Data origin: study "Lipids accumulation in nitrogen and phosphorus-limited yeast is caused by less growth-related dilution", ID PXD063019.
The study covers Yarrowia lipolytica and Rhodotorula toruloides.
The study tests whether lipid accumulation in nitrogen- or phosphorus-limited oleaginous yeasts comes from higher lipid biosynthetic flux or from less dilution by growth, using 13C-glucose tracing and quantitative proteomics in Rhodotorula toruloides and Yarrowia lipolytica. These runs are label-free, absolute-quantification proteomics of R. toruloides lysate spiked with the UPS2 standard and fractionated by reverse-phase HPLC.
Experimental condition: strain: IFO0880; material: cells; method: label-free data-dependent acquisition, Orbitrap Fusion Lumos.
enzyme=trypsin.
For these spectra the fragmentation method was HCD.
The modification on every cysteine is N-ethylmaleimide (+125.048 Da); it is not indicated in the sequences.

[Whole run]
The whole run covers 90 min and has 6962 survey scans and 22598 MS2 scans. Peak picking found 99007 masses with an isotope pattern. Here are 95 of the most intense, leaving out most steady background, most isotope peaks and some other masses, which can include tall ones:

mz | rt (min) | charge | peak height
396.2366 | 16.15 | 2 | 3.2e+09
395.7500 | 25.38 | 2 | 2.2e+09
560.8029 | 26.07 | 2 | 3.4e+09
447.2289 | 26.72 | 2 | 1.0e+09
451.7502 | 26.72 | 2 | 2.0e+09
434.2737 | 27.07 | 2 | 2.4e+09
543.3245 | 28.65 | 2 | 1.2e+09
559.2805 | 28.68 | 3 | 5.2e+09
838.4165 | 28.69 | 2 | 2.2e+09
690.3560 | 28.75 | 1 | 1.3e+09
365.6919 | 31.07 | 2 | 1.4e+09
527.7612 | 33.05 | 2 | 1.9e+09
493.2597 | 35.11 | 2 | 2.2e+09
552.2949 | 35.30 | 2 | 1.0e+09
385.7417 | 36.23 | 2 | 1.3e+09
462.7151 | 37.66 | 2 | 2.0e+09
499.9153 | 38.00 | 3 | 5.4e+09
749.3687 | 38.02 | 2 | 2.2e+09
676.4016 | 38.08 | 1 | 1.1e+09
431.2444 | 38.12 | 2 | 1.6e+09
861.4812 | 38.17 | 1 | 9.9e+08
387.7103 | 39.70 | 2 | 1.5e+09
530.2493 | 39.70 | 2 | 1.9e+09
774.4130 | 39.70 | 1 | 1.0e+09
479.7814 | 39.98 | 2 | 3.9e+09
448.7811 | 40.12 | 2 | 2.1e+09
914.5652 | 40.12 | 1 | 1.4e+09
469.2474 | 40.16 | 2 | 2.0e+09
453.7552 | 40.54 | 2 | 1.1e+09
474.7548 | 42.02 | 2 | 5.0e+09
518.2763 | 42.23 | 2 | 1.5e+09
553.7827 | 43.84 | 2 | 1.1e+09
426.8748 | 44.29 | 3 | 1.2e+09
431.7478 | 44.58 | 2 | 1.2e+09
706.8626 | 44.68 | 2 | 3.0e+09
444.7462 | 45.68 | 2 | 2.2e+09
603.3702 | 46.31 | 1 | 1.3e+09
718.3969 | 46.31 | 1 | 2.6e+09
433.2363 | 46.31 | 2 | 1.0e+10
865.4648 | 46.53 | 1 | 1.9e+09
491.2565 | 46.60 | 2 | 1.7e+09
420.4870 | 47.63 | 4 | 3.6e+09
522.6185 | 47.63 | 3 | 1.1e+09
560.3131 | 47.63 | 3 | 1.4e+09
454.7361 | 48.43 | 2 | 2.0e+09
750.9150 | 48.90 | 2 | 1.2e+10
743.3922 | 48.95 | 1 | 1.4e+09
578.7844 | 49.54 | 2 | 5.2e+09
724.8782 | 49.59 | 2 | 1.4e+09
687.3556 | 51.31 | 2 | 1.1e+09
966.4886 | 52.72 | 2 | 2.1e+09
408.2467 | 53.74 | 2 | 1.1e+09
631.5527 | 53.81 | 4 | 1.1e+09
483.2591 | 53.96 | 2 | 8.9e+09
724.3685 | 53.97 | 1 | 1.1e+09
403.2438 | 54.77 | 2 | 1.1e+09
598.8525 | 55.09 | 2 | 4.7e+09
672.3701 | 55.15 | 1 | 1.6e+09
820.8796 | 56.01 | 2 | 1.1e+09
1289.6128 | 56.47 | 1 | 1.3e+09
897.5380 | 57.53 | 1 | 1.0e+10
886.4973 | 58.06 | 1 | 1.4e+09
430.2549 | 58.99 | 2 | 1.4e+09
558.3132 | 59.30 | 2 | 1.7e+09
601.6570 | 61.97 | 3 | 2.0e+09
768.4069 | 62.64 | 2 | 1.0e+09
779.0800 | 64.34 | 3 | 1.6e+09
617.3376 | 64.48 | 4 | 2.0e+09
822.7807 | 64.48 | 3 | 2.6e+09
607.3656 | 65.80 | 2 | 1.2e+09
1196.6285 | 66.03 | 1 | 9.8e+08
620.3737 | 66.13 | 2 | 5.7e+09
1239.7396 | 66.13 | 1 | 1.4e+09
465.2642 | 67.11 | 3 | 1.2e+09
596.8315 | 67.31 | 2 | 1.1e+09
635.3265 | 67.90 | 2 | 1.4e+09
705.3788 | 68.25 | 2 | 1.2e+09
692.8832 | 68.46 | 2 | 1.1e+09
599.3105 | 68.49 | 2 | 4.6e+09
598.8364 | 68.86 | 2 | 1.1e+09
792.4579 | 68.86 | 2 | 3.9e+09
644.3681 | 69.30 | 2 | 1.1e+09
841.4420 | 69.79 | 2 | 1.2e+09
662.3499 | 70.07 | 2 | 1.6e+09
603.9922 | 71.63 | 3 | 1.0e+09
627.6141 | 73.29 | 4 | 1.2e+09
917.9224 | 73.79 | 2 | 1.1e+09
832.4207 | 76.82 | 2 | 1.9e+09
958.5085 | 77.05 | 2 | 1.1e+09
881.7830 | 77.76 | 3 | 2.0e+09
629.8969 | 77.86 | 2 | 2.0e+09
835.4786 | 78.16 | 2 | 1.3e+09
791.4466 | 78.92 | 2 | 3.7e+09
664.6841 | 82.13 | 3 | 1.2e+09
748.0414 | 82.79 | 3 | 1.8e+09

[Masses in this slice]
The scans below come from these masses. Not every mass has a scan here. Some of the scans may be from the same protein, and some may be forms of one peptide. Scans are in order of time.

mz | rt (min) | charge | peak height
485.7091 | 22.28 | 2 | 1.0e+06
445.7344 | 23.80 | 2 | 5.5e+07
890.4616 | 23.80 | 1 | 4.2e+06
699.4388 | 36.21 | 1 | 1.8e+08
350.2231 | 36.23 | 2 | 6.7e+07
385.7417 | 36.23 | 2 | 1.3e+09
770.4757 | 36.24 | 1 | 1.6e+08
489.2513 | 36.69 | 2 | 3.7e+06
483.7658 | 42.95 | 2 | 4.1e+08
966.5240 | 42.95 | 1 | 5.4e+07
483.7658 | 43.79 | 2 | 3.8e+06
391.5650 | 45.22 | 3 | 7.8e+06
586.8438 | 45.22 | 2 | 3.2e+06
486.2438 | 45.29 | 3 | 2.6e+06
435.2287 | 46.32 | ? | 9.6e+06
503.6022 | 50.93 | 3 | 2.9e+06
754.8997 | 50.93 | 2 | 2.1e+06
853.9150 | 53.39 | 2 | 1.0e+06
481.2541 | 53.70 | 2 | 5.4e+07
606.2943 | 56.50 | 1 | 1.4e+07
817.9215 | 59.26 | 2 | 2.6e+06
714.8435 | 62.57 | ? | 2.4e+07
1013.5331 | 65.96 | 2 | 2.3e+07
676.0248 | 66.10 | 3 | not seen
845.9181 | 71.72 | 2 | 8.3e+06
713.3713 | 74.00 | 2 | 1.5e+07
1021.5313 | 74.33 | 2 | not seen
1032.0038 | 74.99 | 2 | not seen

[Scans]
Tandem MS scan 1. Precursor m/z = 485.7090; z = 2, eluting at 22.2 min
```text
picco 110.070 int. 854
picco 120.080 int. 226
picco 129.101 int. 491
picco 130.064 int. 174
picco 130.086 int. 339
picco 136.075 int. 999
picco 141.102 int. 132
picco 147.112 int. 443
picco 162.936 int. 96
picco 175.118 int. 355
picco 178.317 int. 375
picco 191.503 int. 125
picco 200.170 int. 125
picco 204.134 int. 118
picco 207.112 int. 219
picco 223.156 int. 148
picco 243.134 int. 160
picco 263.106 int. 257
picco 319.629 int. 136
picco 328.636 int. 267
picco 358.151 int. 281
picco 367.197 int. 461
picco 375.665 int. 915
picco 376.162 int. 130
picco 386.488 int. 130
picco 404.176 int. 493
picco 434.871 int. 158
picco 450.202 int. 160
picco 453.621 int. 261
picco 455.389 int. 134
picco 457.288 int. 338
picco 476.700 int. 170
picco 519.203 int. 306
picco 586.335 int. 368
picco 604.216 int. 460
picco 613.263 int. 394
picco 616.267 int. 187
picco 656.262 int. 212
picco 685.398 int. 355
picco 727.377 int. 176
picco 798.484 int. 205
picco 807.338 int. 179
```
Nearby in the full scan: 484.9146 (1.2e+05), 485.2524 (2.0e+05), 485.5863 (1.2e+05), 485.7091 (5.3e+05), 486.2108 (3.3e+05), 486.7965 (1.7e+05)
Plausible peptides: unassigned

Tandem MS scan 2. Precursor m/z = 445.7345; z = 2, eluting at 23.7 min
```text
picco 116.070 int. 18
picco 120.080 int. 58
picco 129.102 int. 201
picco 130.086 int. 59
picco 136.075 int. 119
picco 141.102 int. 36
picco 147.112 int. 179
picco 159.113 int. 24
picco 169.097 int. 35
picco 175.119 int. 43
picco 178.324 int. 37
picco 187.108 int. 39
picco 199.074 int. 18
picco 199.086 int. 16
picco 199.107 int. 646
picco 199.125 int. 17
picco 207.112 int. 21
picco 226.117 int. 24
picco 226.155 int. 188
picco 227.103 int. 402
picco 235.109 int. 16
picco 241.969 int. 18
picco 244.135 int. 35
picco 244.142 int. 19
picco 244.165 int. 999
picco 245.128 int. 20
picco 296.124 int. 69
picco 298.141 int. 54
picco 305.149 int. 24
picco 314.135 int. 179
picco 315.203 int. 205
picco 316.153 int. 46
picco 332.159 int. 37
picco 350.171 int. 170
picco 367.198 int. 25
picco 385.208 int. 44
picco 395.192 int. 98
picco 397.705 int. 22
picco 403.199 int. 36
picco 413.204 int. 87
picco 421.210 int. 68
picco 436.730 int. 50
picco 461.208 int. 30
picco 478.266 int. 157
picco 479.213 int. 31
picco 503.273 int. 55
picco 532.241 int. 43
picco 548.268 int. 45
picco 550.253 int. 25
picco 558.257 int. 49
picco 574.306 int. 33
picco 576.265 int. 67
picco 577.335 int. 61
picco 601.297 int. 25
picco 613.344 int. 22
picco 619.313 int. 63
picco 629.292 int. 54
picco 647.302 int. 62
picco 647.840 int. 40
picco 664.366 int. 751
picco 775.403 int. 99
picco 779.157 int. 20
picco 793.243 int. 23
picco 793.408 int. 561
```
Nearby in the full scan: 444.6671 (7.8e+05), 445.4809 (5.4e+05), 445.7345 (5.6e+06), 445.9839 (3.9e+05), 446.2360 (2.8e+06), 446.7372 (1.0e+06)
Plausible peptides:
1. PESVYAPK, probability 99%
Source protein: Argininosuccinate synthase (RHTO0S_04e10814g, A0A061AQK2)
Peak labels: 129.102 = y1-H2O, 130.086 = y1-NH3, 136.075 = imm. Y, 141.102 = int AP-CO, 147.112 = y1, 159.113 = int SV-CO, 169.097 = int AP, 187.108 = int SV, 199.107 = a2, 207.112 = int YA-CO, 226.155 = y2-H2O, 227.103 = b2, 235.109 = int YA, 244.165 = y2, 296.124 = b3-H2O, 298.141 = int ESV-H2O, 314.135 = b3, 315.203 = y3, 316.153 = int ESV, 332.159 = int YAP, 350.171 = int SVY, 385.208 = a4, 395.192 = b4-H2O, 413.204 = b4, 421.210 = int SVYA, 436.730 = precursor-H2O²⁺, 478.266 = y4, 479.213 = int ESVY, 548.268 = a5, 558.257 = b5-H2O, 576.265 = b5, 577.335 = y5, 619.313 = a6, 629.292 = b6-H2O, 647.302 = b6, 664.366 = y6, 775.403 = y7-H2O, 793.408 = y7

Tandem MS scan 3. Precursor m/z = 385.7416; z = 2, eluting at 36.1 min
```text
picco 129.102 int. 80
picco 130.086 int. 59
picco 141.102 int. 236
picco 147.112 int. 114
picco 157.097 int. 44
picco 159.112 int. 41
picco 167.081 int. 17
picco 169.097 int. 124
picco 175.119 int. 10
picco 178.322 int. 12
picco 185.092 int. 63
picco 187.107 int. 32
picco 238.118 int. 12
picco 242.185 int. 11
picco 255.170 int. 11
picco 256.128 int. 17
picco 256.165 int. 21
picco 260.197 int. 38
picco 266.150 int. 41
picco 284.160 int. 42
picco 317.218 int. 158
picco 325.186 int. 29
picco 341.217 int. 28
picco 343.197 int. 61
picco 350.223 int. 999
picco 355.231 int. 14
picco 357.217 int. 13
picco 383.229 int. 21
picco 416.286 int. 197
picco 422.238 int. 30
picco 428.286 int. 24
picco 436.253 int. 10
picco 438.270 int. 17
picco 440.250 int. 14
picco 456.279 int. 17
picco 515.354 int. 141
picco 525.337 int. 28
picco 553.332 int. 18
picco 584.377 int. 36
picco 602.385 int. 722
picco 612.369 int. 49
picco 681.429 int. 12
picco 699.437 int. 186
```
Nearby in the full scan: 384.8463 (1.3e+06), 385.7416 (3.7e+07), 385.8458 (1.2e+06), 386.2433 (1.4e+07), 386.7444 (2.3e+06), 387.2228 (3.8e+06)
Plausible peptides:
1. APSVVGLK, probability 99%
Source protein: 60S ribosomal protein l22 (FGENESH: predicted gene_7.402, A0A0K3CLS2)
Peak labels: 129.102 = y1-H2O, 130.086 = y1-NH3, 141.102 = a2, 147.112 = y1, 157.097 = int VG, 159.112 = int SV-CO, 167.081 = int PS-H2O, 169.097 = b2, 185.092 = int PS, 187.107 = int SV, 238.118 = b3-H2O, 242.185 = y2-H2O, 256.128 = b3, 256.165 = int VVG, 260.197 = y2, 266.150 = int PSV-H2O, 284.160 = int PSV, 317.218 = y3, 341.217 = y7-H2O²⁺, 343.197 = int SVVG, 350.223 = y7²⁺, 383.229 = int PSVV, 416.286 = y4, 436.253 = b5-H2O, 440.250 = int PSVVG, 515.354 = y5, 553.332 = int PSVVGL, 584.377 = y6-H2O, 602.385 = y6, 681.429 = y7-H2O, 699.437 = y7

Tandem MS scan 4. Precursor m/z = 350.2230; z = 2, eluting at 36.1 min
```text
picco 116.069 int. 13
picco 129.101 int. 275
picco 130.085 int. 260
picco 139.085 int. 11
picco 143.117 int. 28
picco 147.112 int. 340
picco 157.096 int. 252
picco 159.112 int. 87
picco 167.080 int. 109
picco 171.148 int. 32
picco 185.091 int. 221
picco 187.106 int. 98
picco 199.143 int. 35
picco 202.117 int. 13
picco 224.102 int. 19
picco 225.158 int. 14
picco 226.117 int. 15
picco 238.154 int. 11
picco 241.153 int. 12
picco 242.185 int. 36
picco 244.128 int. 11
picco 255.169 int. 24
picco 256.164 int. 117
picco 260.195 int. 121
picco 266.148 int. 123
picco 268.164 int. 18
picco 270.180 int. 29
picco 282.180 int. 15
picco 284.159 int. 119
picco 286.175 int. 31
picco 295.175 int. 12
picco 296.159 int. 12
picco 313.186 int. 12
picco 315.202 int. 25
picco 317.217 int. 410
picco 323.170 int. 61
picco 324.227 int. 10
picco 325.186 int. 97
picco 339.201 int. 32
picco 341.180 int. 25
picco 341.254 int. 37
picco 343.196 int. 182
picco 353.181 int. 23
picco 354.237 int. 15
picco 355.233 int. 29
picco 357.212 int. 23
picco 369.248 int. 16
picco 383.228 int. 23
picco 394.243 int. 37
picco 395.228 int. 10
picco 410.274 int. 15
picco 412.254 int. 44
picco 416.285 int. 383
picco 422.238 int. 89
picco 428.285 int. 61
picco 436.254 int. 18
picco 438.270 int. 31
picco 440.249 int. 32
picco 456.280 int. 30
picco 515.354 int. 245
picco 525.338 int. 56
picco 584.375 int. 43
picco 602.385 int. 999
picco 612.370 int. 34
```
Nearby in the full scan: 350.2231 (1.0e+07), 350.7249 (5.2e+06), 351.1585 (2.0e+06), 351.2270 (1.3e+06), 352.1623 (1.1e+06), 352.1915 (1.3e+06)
Relative to scan 3, this peptide measures about 71.04 Da lighter. The two peak together, so the shorter may have broken off the longer in the ion source. Recurring here: that scan's y1, y2, y3, y4, y5 and y6. Shifted by that mass: scan 3's b3 to 185.091 (b2 here).
Plausible peptides:
1. PSVVGLK, probability 99%
Source protein: 60S ribosomal protein l22 (FGENESH: predicted gene_7.402, A0A0K3CLS2)
Peak labels: 129.101 = y1-H2O, 130.085 = y1-NH3, 147.112 = y1, 157.096 = a2, 159.112 = int SV-CO, 167.080 = b2-H2O, 171.148 = int VV-CO, 185.091 = b2, 187.106 = int SV, 199.143 = int VV, 242.185 = y2-H2O, 256.164 = a3, 260.195 = y2, 266.148 = b3-H2O, 268.164 = int SVV-H2O, 270.180 = int VGL, 284.159 = b3, 286.175 = int SVV, 317.217 = y3, 343.196 = int SVVG, 355.233 = a4, 369.248 = int VVGL, 383.228 = b4, 412.254 = a5, 416.285 = y4, 422.238 = b5-H2O, 440.249 = b5, 515.354 = y5, 584.375 = y6-H2O, 602.385 = y6

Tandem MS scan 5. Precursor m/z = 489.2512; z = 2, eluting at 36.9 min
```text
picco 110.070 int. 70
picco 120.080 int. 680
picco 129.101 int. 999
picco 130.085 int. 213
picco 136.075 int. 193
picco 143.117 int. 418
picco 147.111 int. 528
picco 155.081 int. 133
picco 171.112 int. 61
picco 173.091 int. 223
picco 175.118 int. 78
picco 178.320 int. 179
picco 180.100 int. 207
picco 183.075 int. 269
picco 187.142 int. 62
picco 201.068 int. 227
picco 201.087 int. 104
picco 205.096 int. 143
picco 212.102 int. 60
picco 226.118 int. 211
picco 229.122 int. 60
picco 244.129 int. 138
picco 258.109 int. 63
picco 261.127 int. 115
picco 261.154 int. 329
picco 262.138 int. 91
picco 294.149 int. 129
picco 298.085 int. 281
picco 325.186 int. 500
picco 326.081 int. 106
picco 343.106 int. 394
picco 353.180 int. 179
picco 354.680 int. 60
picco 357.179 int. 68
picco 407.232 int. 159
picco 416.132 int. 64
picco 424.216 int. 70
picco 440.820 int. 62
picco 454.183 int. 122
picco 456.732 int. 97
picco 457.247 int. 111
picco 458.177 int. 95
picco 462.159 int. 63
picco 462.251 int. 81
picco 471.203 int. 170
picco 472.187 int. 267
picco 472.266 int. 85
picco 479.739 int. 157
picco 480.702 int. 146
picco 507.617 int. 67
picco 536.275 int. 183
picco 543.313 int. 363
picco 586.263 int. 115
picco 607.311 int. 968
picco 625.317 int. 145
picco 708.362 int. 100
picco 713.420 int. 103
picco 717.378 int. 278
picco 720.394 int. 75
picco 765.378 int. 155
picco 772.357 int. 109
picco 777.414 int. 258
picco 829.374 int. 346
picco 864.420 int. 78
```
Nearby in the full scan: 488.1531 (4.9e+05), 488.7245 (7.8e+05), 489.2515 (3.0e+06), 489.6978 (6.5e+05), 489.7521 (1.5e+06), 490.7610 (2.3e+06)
Plausible peptides:
1. EAGIAELM[Oxidation]K, probability 99%
Source protein: RHTO0S09e01882g1_1 (RHTO0S_09e01882g, A0A061B375)
Peak labels: 129.101 = y1-H2O, 130.085 = y1-NH3, 147.111 = y1, 173.091 = a2, 183.075 = b2-H2O, 201.087 = b2, 258.109 = b3, 294.149 = y2, 353.180 = b4-H2O, 407.232 = y3, 424.216 = b5-H2O, 536.275 = y4, 543.313 = y5-CH4SO, 607.311 = y5, 713.420 = y7-CH4SO, 720.394 = y6, 777.414 = y7

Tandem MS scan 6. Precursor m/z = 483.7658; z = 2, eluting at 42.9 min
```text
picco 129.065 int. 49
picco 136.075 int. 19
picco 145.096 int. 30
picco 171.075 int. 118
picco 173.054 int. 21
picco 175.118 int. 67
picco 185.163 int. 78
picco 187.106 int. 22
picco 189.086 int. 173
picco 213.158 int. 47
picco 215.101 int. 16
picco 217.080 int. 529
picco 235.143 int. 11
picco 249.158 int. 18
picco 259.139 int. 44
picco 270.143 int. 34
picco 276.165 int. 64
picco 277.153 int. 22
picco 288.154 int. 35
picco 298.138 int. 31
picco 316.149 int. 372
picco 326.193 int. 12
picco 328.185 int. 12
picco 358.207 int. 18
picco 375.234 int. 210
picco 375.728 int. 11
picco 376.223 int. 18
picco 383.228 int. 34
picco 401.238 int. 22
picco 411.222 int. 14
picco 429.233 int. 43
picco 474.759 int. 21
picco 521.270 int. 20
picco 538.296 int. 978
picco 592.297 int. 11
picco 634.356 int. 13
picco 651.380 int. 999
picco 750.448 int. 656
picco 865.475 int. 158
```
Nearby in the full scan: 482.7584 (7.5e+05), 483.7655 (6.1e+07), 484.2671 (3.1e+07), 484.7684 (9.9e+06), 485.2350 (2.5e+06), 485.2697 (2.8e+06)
Plausible peptides:
1. TDVLYVTR, probability 99%
Source protein: Ammonium-dependent carbamoyl phosphate synthetase (AAT19DRAFT_16681, A0A2T0A411)
Peak labels: 136.075 = imm. Y, 175.118 = y1, 185.163 = int VL-CO, 187.106 = int DV-CO, 189.086 = a2, 213.158 = int VL, 215.101 = int DV, 217.080 = b2, 249.158 = int LY-CO, 259.139 = y2-NH3, 276.165 = y2, 277.153 = int LY, 288.154 = a3, 298.138 = b3-H2O, 316.149 = b3, 326.193 = y5²⁺, 328.185 = int DVL, 358.207 = y3-NH3, 375.234 = y3, 375.728 = y6²⁺, 376.223 = int VLY, 401.238 = a4, 411.222 = b4-H2O, 429.233 = b4, 474.759 = precursor-H2O²⁺, 521.270 = y4-NH3, 538.296 = y4, 592.297 = b5, 634.356 = y5-NH3, 651.380 = y5, 750.448 = y6, 865.475 = y7

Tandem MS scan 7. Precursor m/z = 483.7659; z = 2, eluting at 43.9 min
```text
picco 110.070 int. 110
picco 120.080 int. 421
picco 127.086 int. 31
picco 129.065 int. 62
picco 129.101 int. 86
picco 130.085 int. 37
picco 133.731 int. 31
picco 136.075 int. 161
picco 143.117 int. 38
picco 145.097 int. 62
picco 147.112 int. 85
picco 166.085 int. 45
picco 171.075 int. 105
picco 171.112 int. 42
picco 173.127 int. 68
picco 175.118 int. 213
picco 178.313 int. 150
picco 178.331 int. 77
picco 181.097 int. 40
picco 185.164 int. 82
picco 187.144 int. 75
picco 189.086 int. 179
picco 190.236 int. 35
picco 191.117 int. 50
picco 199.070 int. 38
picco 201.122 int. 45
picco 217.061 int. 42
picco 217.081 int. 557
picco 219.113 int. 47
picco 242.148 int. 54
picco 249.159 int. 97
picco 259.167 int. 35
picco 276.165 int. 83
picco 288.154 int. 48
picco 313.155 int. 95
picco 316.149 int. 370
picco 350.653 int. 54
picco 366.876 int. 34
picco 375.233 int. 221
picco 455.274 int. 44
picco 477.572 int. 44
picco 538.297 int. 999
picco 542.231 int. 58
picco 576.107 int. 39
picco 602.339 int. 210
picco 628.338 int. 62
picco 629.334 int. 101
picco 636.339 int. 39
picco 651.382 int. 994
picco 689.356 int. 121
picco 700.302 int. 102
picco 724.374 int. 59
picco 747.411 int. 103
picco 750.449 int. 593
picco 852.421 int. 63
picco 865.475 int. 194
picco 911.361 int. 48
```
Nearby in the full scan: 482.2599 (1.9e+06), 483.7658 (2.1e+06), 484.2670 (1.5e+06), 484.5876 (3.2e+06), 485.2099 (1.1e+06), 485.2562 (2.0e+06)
Same precursor as scan 6. Recurring here: that scan's b3, y1, y2, y3, y4, y5, y6 and y7.
Plausible peptides:
1. TDVLYVTR, probability 99%
Source protein: Ammonium-dependent carbamoyl phosphate synthetase (AAT19DRAFT_16681, A0A2T0A411)
Peak labels: 136.075 = imm. Y, 173.127 = int VT-CO, 175.118 = y1, 189.086 = a2, 199.070 = b2-H2O, 201.122 = int VT, 217.081 = b2, 276.165 = y2, 288.154 = a3, 316.149 = b3, 375.233 = y3, 538.297 = y4, 651.382 = y5, 750.449 = y6, 865.475 = y7

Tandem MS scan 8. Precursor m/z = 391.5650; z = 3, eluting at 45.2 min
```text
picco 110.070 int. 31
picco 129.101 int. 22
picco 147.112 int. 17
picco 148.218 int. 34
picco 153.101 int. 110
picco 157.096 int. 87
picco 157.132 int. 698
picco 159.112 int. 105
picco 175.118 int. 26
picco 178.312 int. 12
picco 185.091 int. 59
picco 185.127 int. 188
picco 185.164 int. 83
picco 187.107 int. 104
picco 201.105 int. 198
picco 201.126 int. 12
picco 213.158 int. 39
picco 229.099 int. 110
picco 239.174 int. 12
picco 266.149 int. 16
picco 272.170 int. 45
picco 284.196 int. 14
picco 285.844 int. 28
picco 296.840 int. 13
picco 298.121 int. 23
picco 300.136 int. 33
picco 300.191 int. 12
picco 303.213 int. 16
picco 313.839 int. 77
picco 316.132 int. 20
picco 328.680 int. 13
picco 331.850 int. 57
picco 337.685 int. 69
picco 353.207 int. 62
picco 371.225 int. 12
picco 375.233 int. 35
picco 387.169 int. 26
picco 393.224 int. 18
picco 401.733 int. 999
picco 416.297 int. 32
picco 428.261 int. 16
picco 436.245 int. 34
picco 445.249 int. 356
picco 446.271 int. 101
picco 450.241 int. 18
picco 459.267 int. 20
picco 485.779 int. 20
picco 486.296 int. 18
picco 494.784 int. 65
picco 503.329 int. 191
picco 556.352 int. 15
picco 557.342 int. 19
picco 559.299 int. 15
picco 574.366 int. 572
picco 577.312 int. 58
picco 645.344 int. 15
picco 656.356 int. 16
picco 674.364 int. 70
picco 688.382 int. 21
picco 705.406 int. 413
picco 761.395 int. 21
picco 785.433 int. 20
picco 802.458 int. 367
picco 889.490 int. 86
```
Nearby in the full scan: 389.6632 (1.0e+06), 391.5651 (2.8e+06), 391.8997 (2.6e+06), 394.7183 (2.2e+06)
Plausible peptides:
1. ALVSPMASLRK, probability 99%
Source protein: Ammonium-dependent carbamoyl phosphate synthetase (AAT19DRAFT_16681, A0A2T0A411)
Peak labels: 129.101 = y1-H2O, 147.112 = y1, 157.096 = int SP-CO, 157.132 = a2, 159.112 = int VS-CO, 185.091 = int SP, 185.127 = b2, 185.164 = int LV-CO, 187.107 = int VS, 201.105 = int PM-CO, 213.158 = int LV, 229.099 = int PM, 284.196 = b3, 298.121 = int SPM-H2O, 300.136 = int PMA, 300.191 = int LVS, 303.213 = y2, 316.132 = int SPM, 353.207 = y6²⁺, 371.225 = b4, 387.169 = int SPMA, 393.224 = y7-NH3²⁺, 401.733 = y7²⁺, 416.297 = y3, 428.261 = int ASLR, 436.245 = y8-H2O²⁺, 445.249 = y8²⁺, 485.779 = y9-H2O²⁺, 494.784 = y9²⁺, 503.329 = y4, 556.352 = y5-H2O, 557.342 = y5-NH3, 574.366 = y5, 656.356 = int PMASLR, 688.382 = y6-NH3, 705.406 = y6, 785.433 = y7-NH3, 802.458 = y7, 889.490 = y8

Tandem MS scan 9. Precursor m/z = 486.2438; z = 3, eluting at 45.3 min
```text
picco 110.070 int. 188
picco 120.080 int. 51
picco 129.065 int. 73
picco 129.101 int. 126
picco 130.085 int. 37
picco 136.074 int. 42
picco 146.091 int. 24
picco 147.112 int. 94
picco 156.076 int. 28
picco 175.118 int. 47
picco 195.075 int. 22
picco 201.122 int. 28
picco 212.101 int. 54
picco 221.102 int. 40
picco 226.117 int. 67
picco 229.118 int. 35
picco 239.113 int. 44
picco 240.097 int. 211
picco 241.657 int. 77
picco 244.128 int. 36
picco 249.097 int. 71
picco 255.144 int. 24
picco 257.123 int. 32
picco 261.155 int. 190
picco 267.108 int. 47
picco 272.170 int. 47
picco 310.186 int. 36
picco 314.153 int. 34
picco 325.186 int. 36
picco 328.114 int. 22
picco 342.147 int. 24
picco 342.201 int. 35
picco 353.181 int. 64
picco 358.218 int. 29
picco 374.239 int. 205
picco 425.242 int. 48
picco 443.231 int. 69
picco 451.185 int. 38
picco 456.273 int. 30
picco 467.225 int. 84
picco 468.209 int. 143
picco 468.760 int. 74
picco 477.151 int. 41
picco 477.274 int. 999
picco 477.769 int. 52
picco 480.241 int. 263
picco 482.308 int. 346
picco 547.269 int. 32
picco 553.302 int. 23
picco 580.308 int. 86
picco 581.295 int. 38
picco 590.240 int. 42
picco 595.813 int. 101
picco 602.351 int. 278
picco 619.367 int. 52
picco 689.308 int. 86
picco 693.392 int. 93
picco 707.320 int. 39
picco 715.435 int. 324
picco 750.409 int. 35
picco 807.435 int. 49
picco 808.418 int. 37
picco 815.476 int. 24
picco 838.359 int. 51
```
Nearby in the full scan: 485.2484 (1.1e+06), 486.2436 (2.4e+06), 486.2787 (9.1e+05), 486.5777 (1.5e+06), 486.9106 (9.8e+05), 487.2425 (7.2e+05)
Plausible peptides:
1. EHCIVMHPLPR, probability 99%
Source protein: Ammonium-dependent carbamoyl phosphate synthetase (AAT19DRAFT_16681, A0A2T0A411)
Peak labels: 110.070 = imm. H, 175.118 = y1, 239.113 = a2, 241.657 = y4²⁺, 249.097 = b2-H2O, 255.144 = y2-NH3, 267.108 = b2, 272.170 = y2, 310.186 = y5²⁺, 425.242 = y7²⁺, 443.231 = y10³⁺, 477.151 = b3-H2O, 480.241 = precursor-H2O³⁺, 482.308 = y4, 590.240 = b4-H2O, 595.813 = y9²⁺, 619.367 = y5, 689.308 = b5-H2O, 707.320 = b5, 750.409 = y6, 838.359 = b6

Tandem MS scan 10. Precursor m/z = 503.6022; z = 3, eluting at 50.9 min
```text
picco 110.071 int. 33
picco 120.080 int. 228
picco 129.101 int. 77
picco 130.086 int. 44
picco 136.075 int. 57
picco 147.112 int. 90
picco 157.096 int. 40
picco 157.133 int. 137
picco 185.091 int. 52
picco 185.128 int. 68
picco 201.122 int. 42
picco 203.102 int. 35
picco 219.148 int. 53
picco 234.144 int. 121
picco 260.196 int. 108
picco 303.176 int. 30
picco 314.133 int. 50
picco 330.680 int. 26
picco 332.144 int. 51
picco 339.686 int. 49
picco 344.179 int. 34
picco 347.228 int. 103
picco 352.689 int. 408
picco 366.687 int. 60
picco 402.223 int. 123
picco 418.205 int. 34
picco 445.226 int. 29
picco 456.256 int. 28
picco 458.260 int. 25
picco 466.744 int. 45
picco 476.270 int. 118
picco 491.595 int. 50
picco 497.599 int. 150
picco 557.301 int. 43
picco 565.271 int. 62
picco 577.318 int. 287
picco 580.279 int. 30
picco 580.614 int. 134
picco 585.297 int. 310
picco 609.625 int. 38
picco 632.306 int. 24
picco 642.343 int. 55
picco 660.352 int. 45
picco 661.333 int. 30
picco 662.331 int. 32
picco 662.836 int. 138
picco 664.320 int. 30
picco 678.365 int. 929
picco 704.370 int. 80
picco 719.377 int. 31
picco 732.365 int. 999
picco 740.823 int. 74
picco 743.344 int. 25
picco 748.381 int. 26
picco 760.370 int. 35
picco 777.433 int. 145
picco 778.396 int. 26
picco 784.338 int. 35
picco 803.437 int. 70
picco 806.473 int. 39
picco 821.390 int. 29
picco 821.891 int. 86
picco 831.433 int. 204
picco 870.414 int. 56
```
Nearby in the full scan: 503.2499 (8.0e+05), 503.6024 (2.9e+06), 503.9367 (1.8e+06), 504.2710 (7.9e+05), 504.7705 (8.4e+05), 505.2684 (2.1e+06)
Plausible peptides:
1. ALRDQ[Deamidated]FVTTELSK, probability 99%
Source protein: Argininosuccinate synthase (RHTO0S_04e10814g, A0A061AQK2)
Peak labels: 120.080 = imm. F, 129.101 = y1-H2O, 130.086 = y1-NH3, 147.112 = y1, 157.133 = a2, 185.091 = int TT-H2O, 185.128 = b2, 201.122 = int VT, 203.102 = int TT, 234.144 = y2, 314.133 = int TTE-H2O, 330.680 = y6-H2O²⁺, 332.144 = int TTE, 339.686 = y6²⁺, 344.179 = int TEL, 347.228 = y3, 366.687 = b6²⁺, 445.226 = int TTEL, 456.256 = b4, 458.260 = y4-H2O, 466.744 = b8²⁺, 476.270 = y4, 497.599 = precursor-H2O³⁺, 557.301 = a5, 577.318 = y5, 585.297 = b5, 660.352 = y6-H2O, 661.333 = y6-NH3, 662.836 = y11²⁺, 678.365 = y6, 704.370 = a6, 719.377 = y12²⁺, 732.365 = b6, 777.433 = y7, 803.437 = a7, 831.433 = b7

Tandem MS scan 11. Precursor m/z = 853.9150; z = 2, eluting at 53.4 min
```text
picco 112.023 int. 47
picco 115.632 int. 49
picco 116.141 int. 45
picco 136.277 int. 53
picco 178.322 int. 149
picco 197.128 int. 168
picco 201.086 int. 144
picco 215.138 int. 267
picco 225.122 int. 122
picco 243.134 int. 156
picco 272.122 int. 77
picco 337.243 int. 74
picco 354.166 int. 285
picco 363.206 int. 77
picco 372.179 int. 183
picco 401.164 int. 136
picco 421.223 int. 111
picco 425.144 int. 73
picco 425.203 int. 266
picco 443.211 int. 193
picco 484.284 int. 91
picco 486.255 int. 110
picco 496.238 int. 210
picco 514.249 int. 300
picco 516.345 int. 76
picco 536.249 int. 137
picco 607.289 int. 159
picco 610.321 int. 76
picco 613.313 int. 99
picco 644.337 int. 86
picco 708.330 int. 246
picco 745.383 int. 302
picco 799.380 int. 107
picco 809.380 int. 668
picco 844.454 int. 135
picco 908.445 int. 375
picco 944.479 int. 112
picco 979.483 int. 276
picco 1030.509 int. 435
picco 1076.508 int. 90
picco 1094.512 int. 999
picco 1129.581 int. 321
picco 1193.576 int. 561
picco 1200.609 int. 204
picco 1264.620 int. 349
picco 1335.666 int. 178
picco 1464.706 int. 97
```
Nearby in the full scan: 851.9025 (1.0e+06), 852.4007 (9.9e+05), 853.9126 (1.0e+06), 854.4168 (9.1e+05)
Plausible peptides:
1. EIEAAVDAVTTADVM[Oxidation]R, probability 98%
Source protein: mitochondrial processing peptidase (FGENESH: predicted gene_11.13, A0A0K3CR23)
Peak labels: 201.086 = int EA, 215.138 = a2, 225.122 = b2-H2O, 243.134 = b2, 272.122 = int EAA, 354.166 = b3-H2O, 372.179 = b3, 421.223 = y3, 425.203 = b4-H2O, 443.211 = b4, 486.255 = a5, 496.238 = b5-H2O, 514.249 = b5, 536.249 = y4, 607.289 = y5, 613.313 = b6, 644.337 = y6-CH4SO, 708.330 = y6, 745.383 = y7-CH4SO, 799.380 = b8, 809.380 = y7, 844.454 = y8-CH4SO, 908.445 = y8, 979.483 = y9, 1030.509 = y10-CH4SO, 1076.508 = y10-H2O, 1094.512 = y10, 1129.581 = y11-CH4SO, 1193.576 = y11, 1264.620 = y12, 1335.666 = y13, 1464.706 = y14

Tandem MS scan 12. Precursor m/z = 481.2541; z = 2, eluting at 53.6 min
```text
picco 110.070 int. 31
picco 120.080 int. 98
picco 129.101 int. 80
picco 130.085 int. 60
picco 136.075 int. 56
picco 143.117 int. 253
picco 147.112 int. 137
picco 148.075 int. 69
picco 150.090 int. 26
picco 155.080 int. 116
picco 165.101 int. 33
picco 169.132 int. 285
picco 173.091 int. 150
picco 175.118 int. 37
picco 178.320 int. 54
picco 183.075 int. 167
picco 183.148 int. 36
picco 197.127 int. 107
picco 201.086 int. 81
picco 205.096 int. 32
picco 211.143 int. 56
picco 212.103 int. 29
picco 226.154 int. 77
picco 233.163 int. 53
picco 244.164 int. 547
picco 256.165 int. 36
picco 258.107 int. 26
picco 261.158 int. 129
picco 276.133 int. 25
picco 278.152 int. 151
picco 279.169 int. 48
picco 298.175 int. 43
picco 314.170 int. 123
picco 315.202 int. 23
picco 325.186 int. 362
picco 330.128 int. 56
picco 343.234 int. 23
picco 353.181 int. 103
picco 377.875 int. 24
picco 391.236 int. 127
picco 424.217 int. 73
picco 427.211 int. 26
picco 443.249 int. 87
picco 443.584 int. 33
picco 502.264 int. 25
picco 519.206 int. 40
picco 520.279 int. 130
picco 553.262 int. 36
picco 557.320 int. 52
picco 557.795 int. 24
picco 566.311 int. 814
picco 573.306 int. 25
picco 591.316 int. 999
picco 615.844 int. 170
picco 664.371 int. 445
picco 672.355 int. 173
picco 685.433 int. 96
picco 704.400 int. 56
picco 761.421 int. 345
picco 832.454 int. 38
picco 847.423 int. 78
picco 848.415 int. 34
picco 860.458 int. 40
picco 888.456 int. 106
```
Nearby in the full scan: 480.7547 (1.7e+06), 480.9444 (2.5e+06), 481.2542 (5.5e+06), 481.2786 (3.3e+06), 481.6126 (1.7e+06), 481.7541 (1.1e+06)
Relative to scan 5, this peptide measures about 15.99 Da lighter. Recurring here: scan 5's b2, b3 and y1. Shifted by that mass: scan 5's y2 to 278.152, y3 to 391.236, y4 to 520.279, y5 to 591.316, y6 to 704.400.
Plausible peptides:
1. EAGIAELMK, probability 99%
Source protein: RHTO0S09e01882g1_1 (RHTO0S_09e01882g, A0A061B375)
Peak labels: 129.101 = y1-H2O, 130.085 = y1-NH3, 147.112 = y1, 173.091 = a2, 183.075 = b2-H2O, 201.086 = b2, 258.107 = b3, 278.152 = y2, 314.170 = int IAE, 353.181 = b4-H2O, 391.236 = y3, 424.217 = b5-H2O, 502.264 = y4-H2O, 520.279 = y4, 553.262 = b6-H2O, 573.306 = y5-H2O, 591.316 = y5, 704.400 = y6, 761.421 = y7, 832.454 = y8

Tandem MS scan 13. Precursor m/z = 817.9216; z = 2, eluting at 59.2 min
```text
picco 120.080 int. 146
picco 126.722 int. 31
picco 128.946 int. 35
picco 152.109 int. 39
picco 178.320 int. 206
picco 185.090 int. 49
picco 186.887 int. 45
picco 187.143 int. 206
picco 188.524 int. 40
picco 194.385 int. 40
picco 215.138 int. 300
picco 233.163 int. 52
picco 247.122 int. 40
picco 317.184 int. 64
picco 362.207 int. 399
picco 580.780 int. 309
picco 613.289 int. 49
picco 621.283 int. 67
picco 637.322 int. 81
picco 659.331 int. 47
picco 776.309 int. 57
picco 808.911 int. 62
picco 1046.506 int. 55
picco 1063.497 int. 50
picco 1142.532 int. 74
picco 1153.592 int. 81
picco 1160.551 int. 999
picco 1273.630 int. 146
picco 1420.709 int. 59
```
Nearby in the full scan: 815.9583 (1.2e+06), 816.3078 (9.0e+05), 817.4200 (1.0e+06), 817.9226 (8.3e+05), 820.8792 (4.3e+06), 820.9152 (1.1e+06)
Plausible peptides:
1. TLFLPSQNLSASNDK, probability 90%
Source protein: Ammonium-dependent carbamoyl phosphate synthetase (AAT19DRAFT_16681, A0A2T0A411)
Peak labels: 120.080 = imm. F, 185.090 = int PS, 187.143 = a2, 215.138 = b2, 362.207 = b3, 580.780 = y11²⁺, 621.283 = y6, 637.322 = y12²⁺, 808.911 = precursor-H2O²⁺, 1063.497 = y10, 1142.532 = y11-H2O, 1160.551 = y11, 1273.630 = y12, 1420.709 = y13

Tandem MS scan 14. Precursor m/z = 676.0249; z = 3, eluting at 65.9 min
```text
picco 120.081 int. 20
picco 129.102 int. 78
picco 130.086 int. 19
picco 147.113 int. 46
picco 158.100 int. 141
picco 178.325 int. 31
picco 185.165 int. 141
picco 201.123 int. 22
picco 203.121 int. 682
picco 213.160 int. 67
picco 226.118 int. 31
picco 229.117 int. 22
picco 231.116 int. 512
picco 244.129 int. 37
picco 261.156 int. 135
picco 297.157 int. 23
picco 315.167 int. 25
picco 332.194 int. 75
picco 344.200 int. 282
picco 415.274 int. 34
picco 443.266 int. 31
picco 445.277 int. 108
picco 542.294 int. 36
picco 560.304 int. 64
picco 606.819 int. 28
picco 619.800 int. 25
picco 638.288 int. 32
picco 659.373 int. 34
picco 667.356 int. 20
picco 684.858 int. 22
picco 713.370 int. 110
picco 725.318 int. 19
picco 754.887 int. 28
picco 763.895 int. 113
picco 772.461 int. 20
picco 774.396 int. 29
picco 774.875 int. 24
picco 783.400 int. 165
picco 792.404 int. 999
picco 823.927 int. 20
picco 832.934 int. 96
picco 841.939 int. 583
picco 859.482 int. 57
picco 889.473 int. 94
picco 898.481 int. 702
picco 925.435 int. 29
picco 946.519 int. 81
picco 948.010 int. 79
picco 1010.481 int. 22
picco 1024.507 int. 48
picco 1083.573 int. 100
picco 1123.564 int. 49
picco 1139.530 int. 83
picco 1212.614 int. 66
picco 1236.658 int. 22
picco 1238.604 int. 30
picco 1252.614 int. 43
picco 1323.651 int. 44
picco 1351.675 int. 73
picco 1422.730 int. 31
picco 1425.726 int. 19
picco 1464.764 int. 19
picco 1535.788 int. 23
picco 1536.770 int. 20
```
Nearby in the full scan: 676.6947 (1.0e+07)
Plausible peptides:
1. MVLVGTGGVEHSSLVDLANK, probability 99%
Source protein: mitochondrial processing peptidase (FGENESH: predicted gene_11.13, A0A0K3CR23)
Peak labels: 129.102 = y1-H2O, 130.086 = y1-NH3, 147.113 = y1, 185.165 = int VL-CO, 201.123 = int SL, 203.121 = a2, 213.160 = int VL, 229.117 = int VE, 231.116 = b2, 244.129 = y2-NH3, 261.156 = y2, 315.167 = y3-NH3, 332.194 = y3, 344.200 = b3, 415.274 = a4, 443.266 = b4, 445.277 = y4, 542.294 = y10²⁺, 560.304 = y5, 606.819 = y11²⁺, 659.373 = y6, 684.858 = y13²⁺, 713.370 = y14²⁺, 754.887 = y15-H2O²⁺, 763.895 = y15²⁺, 772.461 = y7, 783.400 = y16-H2O²⁺, 792.404 = y16²⁺, 832.934 = y17-H2O²⁺, 841.939 = y17²⁺, 859.482 = y8, 889.473 = y18-H2O²⁺, 898.481 = y18²⁺, 946.519 = y9, 948.010 = y19²⁺, 1083.573 = y10, 1212.614 = y11, 1351.675 = y13-NH3, 1425.726 = y14

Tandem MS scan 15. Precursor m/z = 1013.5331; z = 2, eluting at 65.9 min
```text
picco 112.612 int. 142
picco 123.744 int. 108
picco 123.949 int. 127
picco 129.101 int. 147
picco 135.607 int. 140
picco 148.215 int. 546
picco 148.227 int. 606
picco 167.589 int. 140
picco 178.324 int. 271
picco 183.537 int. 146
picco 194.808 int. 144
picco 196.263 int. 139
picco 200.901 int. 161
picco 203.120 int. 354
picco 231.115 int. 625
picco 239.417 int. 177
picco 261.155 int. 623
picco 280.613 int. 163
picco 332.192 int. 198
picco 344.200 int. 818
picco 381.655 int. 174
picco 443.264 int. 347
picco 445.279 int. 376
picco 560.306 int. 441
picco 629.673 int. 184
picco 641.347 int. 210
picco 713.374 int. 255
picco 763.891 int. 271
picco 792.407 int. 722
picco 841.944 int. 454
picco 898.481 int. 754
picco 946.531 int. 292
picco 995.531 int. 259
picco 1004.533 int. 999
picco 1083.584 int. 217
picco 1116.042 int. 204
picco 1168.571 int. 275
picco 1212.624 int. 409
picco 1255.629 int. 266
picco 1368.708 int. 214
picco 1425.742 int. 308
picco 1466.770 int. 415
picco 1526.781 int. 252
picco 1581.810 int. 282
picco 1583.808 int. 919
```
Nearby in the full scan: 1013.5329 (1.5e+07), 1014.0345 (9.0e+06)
Same neutral mass as scan 14, at another charge and at about the same time. The peaks in common include scan 14's y10, y11, y14, y14²⁺, y15²⁺, y16²⁺, y17²⁺ and y18²⁺.
Plausible peptides:
1. MVLVGTGGVEHSSLVDLANK, probability 99%
Source protein: mitochondrial processing peptidase (FGENESH: predicted gene_11.13, A0A0K3CR23)
Peak labels: 129.101 = y1-H2O, 203.120 = a2, 231.115 = b2, 261.155 = y2, 332.192 = y3, 344.200 = b3, 443.264 = b4, 445.279 = y4, 560.306 = y5, 713.374 = y14²⁺, 763.891 = y15²⁺, 792.407 = y16²⁺, 841.944 = y17²⁺, 898.481 = y18²⁺, 946.531 = y9, 1004.533 = precursor-H2O²⁺, 1083.584 = y10, 1212.624 = y11, 1368.708 = y13, 1425.742 = y14, 1466.770 = b15, 1526.781 = y15, 1581.810 = b16, 1583.808 = y16

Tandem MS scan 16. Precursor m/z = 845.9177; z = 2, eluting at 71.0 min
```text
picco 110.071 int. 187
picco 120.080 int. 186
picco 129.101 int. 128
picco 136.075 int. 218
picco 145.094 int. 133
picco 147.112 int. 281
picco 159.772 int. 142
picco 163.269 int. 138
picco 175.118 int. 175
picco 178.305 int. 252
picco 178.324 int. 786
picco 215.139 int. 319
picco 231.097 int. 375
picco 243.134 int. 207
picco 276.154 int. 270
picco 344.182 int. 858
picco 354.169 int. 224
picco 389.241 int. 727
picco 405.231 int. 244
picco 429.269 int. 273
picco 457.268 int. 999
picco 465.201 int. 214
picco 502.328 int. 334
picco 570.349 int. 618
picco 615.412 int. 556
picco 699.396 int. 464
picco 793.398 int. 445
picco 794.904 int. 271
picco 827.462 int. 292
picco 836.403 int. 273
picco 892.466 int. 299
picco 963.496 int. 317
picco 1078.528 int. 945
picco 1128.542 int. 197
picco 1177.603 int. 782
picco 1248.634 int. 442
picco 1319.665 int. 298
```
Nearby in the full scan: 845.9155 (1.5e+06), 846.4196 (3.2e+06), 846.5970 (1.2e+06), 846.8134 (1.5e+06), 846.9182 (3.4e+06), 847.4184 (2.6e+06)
Compared with scan 11, this peptide measures about 15.99 Da lighter. Recurring here: that scan's b2. Shifted by that mass: that scan's y3 to 405.231, y7 to 793.398, y8 to 892.466, y9 to 963.496, y10 to 1078.528.
Plausible peptides:
1. EIEAAVDAVTTADVMR, probability 99%
Source protein: mitochondrial processing peptidase (FGENESH: predicted gene_11.13, A0A0K3CR23)
Peak labels: 175.118 = y1, 215.139 = a2, 243.134 = b2, 344.182 = a3, 354.169 = b3-H2O, 405.231 = y3, 793.398 = y7, 892.466 = y8, 963.496 = y9, 1078.528 = y10, 1177.603 = y11, 1248.634 = y12, 1319.665 = y13

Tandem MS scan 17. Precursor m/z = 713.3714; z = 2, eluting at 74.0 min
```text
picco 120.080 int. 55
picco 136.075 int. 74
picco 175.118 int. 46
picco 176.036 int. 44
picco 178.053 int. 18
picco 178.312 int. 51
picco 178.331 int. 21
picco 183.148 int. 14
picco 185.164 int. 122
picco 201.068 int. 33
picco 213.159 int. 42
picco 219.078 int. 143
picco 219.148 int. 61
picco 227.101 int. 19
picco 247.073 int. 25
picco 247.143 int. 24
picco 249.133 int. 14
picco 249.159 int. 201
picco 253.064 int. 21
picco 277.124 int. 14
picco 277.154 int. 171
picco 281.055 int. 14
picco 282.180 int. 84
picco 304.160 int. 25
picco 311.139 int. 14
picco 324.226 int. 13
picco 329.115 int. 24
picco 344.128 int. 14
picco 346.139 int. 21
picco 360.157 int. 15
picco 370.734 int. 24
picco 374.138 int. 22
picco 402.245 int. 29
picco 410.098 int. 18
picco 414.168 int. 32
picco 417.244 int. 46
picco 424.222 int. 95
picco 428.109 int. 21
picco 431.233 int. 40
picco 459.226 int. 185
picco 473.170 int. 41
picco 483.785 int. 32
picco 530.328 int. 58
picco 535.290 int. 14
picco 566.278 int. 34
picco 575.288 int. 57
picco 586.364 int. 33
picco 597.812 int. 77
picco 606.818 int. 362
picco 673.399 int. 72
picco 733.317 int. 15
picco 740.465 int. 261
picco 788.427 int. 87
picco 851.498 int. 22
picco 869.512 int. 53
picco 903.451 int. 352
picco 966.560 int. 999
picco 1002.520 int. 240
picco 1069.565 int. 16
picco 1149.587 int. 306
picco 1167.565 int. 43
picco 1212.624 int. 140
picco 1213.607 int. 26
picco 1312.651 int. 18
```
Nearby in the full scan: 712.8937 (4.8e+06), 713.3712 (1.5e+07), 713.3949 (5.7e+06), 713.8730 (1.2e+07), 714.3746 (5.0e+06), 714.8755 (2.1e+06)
Plausible peptides:
1. LYFVDDSALNIR, probability 99%
Source protein: RHTO0S09e01882g1_1 (RHTO0S_09e01882g, A0A061B375)
Peak labels: 120.080 = imm. F, 136.075 = imm. Y, 175.118 = y1, 249.159 = a2, 277.154 = b2, 402.245 = y3, 424.222 = b3, 586.364 = y5, 673.399 = y6, 788.427 = y7, 903.451 = y8, 1002.520 = y9, 1149.587 = y10, 1312.651 = y11

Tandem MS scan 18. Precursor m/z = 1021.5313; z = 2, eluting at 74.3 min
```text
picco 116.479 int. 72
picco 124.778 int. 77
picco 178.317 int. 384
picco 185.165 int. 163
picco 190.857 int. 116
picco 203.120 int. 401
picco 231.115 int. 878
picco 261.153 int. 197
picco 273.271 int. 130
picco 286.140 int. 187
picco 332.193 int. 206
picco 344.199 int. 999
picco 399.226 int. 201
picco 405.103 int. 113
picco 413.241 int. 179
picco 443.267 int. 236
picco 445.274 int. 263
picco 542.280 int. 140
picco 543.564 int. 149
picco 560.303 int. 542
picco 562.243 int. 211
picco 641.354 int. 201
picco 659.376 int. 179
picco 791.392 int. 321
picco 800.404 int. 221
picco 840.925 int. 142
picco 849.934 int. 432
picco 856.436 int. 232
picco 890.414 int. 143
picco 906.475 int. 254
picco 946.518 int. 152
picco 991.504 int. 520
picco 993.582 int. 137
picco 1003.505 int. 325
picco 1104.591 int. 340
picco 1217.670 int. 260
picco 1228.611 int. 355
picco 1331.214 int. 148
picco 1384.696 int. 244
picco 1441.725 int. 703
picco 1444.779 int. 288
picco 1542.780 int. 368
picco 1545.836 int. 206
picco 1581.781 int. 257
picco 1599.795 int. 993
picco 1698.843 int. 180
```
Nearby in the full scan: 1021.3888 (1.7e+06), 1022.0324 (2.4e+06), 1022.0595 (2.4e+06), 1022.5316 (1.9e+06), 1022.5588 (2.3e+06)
Relative to scan 14, the neutral mass is about 16.00 Da heavier. Recurring here: scan 14's b3, b4, y2, y3, y4, y5, y6 and y9. Shifted by that mass, divided by the ion's charge: scan 14's y11 to 1228.611, y14 to 1441.725, y16²⁺ to 800.404, y17²⁺ to 849.934, y18²⁺ to 906.475.
Plausible peptides:
1. MVLVGTGGVEH[Oxidation]SSLVDLANK, probability 75%
2. anything else, probability 25%
Source protein: mitochondrial processing peptidase (FGENESH: predicted gene_11.13, A0A0K3CR23), if the peptide is right
Peak labels: 203.120 = a2, 231.115 = b2, 261.153 = y2, 286.140 = int GVE, 332.193 = y3, 344.199 = b3, 443.267 = b4, 445.274 = y4, 560.303 = y5, 641.354 = y6-H2O, 659.376 = y6, 791.392 = y16-H2O²⁺, 800.404 = y16²⁺, 840.925 = y17-H2O²⁺, 849.934 = y17²⁺, 906.475 = y18²⁺, 946.518 = y9, 1228.611 = y11, 1384.696 = y13, 1441.725 = y14, 1542.780 = y15, 1581.781 = y16-H2O, 1599.795 = y16, 1698.843 = y17

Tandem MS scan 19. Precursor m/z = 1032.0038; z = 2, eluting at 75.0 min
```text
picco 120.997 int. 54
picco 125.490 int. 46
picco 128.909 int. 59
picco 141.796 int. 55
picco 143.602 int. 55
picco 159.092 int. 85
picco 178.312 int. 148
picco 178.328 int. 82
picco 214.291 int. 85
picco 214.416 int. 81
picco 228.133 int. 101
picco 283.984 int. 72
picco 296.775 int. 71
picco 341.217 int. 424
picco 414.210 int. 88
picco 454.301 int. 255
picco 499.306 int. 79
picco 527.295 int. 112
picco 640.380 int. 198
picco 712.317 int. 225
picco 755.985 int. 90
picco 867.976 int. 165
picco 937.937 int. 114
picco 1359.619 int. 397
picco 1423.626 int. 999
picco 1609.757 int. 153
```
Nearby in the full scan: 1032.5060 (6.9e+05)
Plausible peptides:
1. IINLWPQDM[Oxidation]MTSNQISR, probability 50%
2. IINLWPQDMM[Oxidation]TSNQISR, probability 40%
The doubt is over which residue is modified.
Source protein: Ubinuclein middle domain-containing protein (FGENESH: predicted gene_1.498, A0A0K3C7K4)
Peak labels for the first candidate: 159.092 = imm. W, 228.133 = int IN, 341.217 = b3, 414.210 = int NLW, 454.301 = b4, 527.295 = int INLW, 640.380 = b5, 712.317 = y12²⁺, 1423.626 = y12

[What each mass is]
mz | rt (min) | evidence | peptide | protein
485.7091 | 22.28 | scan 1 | not assigned | -
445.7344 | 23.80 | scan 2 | PESVYAPK | Argininosuccinate synthase (A0A061AQK2)
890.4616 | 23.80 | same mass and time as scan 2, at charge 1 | PESVYAPK | Argininosuccinate synthase (A0A061AQK2)
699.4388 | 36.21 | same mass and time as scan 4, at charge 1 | PSVVGLK | 60S ribosomal protein l22 (A0A0K3CLS2)
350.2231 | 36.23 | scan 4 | PSVVGLK | 60S ribosomal protein l22 (A0A0K3CLS2)
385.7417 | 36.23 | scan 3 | APSVVGLK | 60S ribosomal protein l22 (A0A0K3CLS2)
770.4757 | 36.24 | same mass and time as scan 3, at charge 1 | APSVVGLK | 60S ribosomal protein l22 (A0A0K3CLS2)
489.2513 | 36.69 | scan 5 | EAGIAELM[Oxidation]K | RHTO0S09e01882g1_1 (A0A061B375)
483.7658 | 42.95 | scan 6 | TDVLYVTR | Ammonium-dependent carbamoyl phosphate synthetase (A0A2T0A411)
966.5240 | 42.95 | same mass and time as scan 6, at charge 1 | TDVLYVTR | Ammonium-dependent carbamoyl phosphate synthetase (A0A2T0A411)
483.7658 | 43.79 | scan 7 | TDVLYVTR | Ammonium-dependent carbamoyl phosphate synthetase (A0A2T0A411)
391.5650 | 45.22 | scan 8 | ALVSPMASLRK | Ammonium-dependent carbamoyl phosphate synthetase (A0A2T0A411)
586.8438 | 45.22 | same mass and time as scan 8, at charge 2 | ALVSPMASLRK | Ammonium-dependent carbamoyl phosphate synthetase (A0A2T0A411)
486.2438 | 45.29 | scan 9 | EHCIVMHPLPR | Ammonium-dependent carbamoyl phosphate synthetase (A0A2T0A411)
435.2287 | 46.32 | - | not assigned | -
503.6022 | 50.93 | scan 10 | ALRDQ[Deamidated]FVTTELSK | Argininosuccinate synthase (A0A061AQK2)
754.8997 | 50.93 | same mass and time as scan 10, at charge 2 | ALRDQ[Deamidated]FVTTELSK | Argininosuccinate synthase (A0A061AQK2)
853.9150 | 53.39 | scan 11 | EIEAAVDAVTTADVM[Oxidation]R | mitochondrial processing peptidase (A0A0K3CR23)
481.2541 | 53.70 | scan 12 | EAGIAELMK | RHTO0S09e01882g1_1 (A0A061B375)
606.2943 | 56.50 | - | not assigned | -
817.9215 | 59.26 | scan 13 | TLFLPSQNLSASNDK | Ammonium-dependent carbamoyl phosphate synthetase (A0A2T0A411)
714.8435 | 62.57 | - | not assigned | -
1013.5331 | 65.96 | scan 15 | MVLVGTGGVEHSSLVDLANK | mitochondrial processing peptidase (A0A0K3CR23)
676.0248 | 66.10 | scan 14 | MVLVGTGGVEHSSLVDLANK | mitochondrial processing peptidase (A0A0K3CR23)
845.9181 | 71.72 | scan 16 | EIEAAVDAVTTADVMR | mitochondrial processing peptidase (A0A0K3CR23)
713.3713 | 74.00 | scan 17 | LYFVDDSALNIR | RHTO0S09e01882g1_1 (A0A061B375)
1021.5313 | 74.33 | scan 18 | MVLVGTGGVEH[Oxidation]SSLVDLANK (uncertain) | mitochondrial processing peptidase (A0A0K3CR23), if the peptide is right
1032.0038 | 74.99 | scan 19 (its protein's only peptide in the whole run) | IINLWPQDM[Oxidation]MTSNQISR (site uncertain) | Ubinuclein middle domain-containing protein (A0A0K3C7K4) (rests on one peptide)

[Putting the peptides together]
- Scans 2 and 10: 2 peptides of Argininosuccinate synthase (RHTO0S_04e10814g, A0A061AQK2). These scans cover residues 323-335 and 432-439 of its 442 residues.
- Scans 3 and 4: 2 peptides of 60S ribosomal protein l22 (FGENESH: predicted gene_7.402, A0A0K3CLS2). These scans cover residues 2-9 of its 127 residues.
- Scans 5, 12 and 17: 2 peptides of RHTO0S09e01882g1_1 (RHTO0S_09e01882g, A0A061B375). These scans cover residues 45-53 and 196-207 of its 278 residues.
- Scans 6, 7, 8, 9 and 13: 4 peptides of Ammonium-dependent carbamoyl phosphate synthetase (AAT19DRAFT_16681, A0A2T0A411). These scans cover residues 1599-1613, 1928-1938, 2165-2172 and 2203-2213 of its 2253 residues.
- Scans 11, 14, 15 and 16: 2 peptides of mitochondrial processing peptidase (FGENESH: predicted gene_11.13, A0A0K3CR23). These scans cover residues 212-231 and 415-430 of its 467 residues. Scan 18 may belong here too.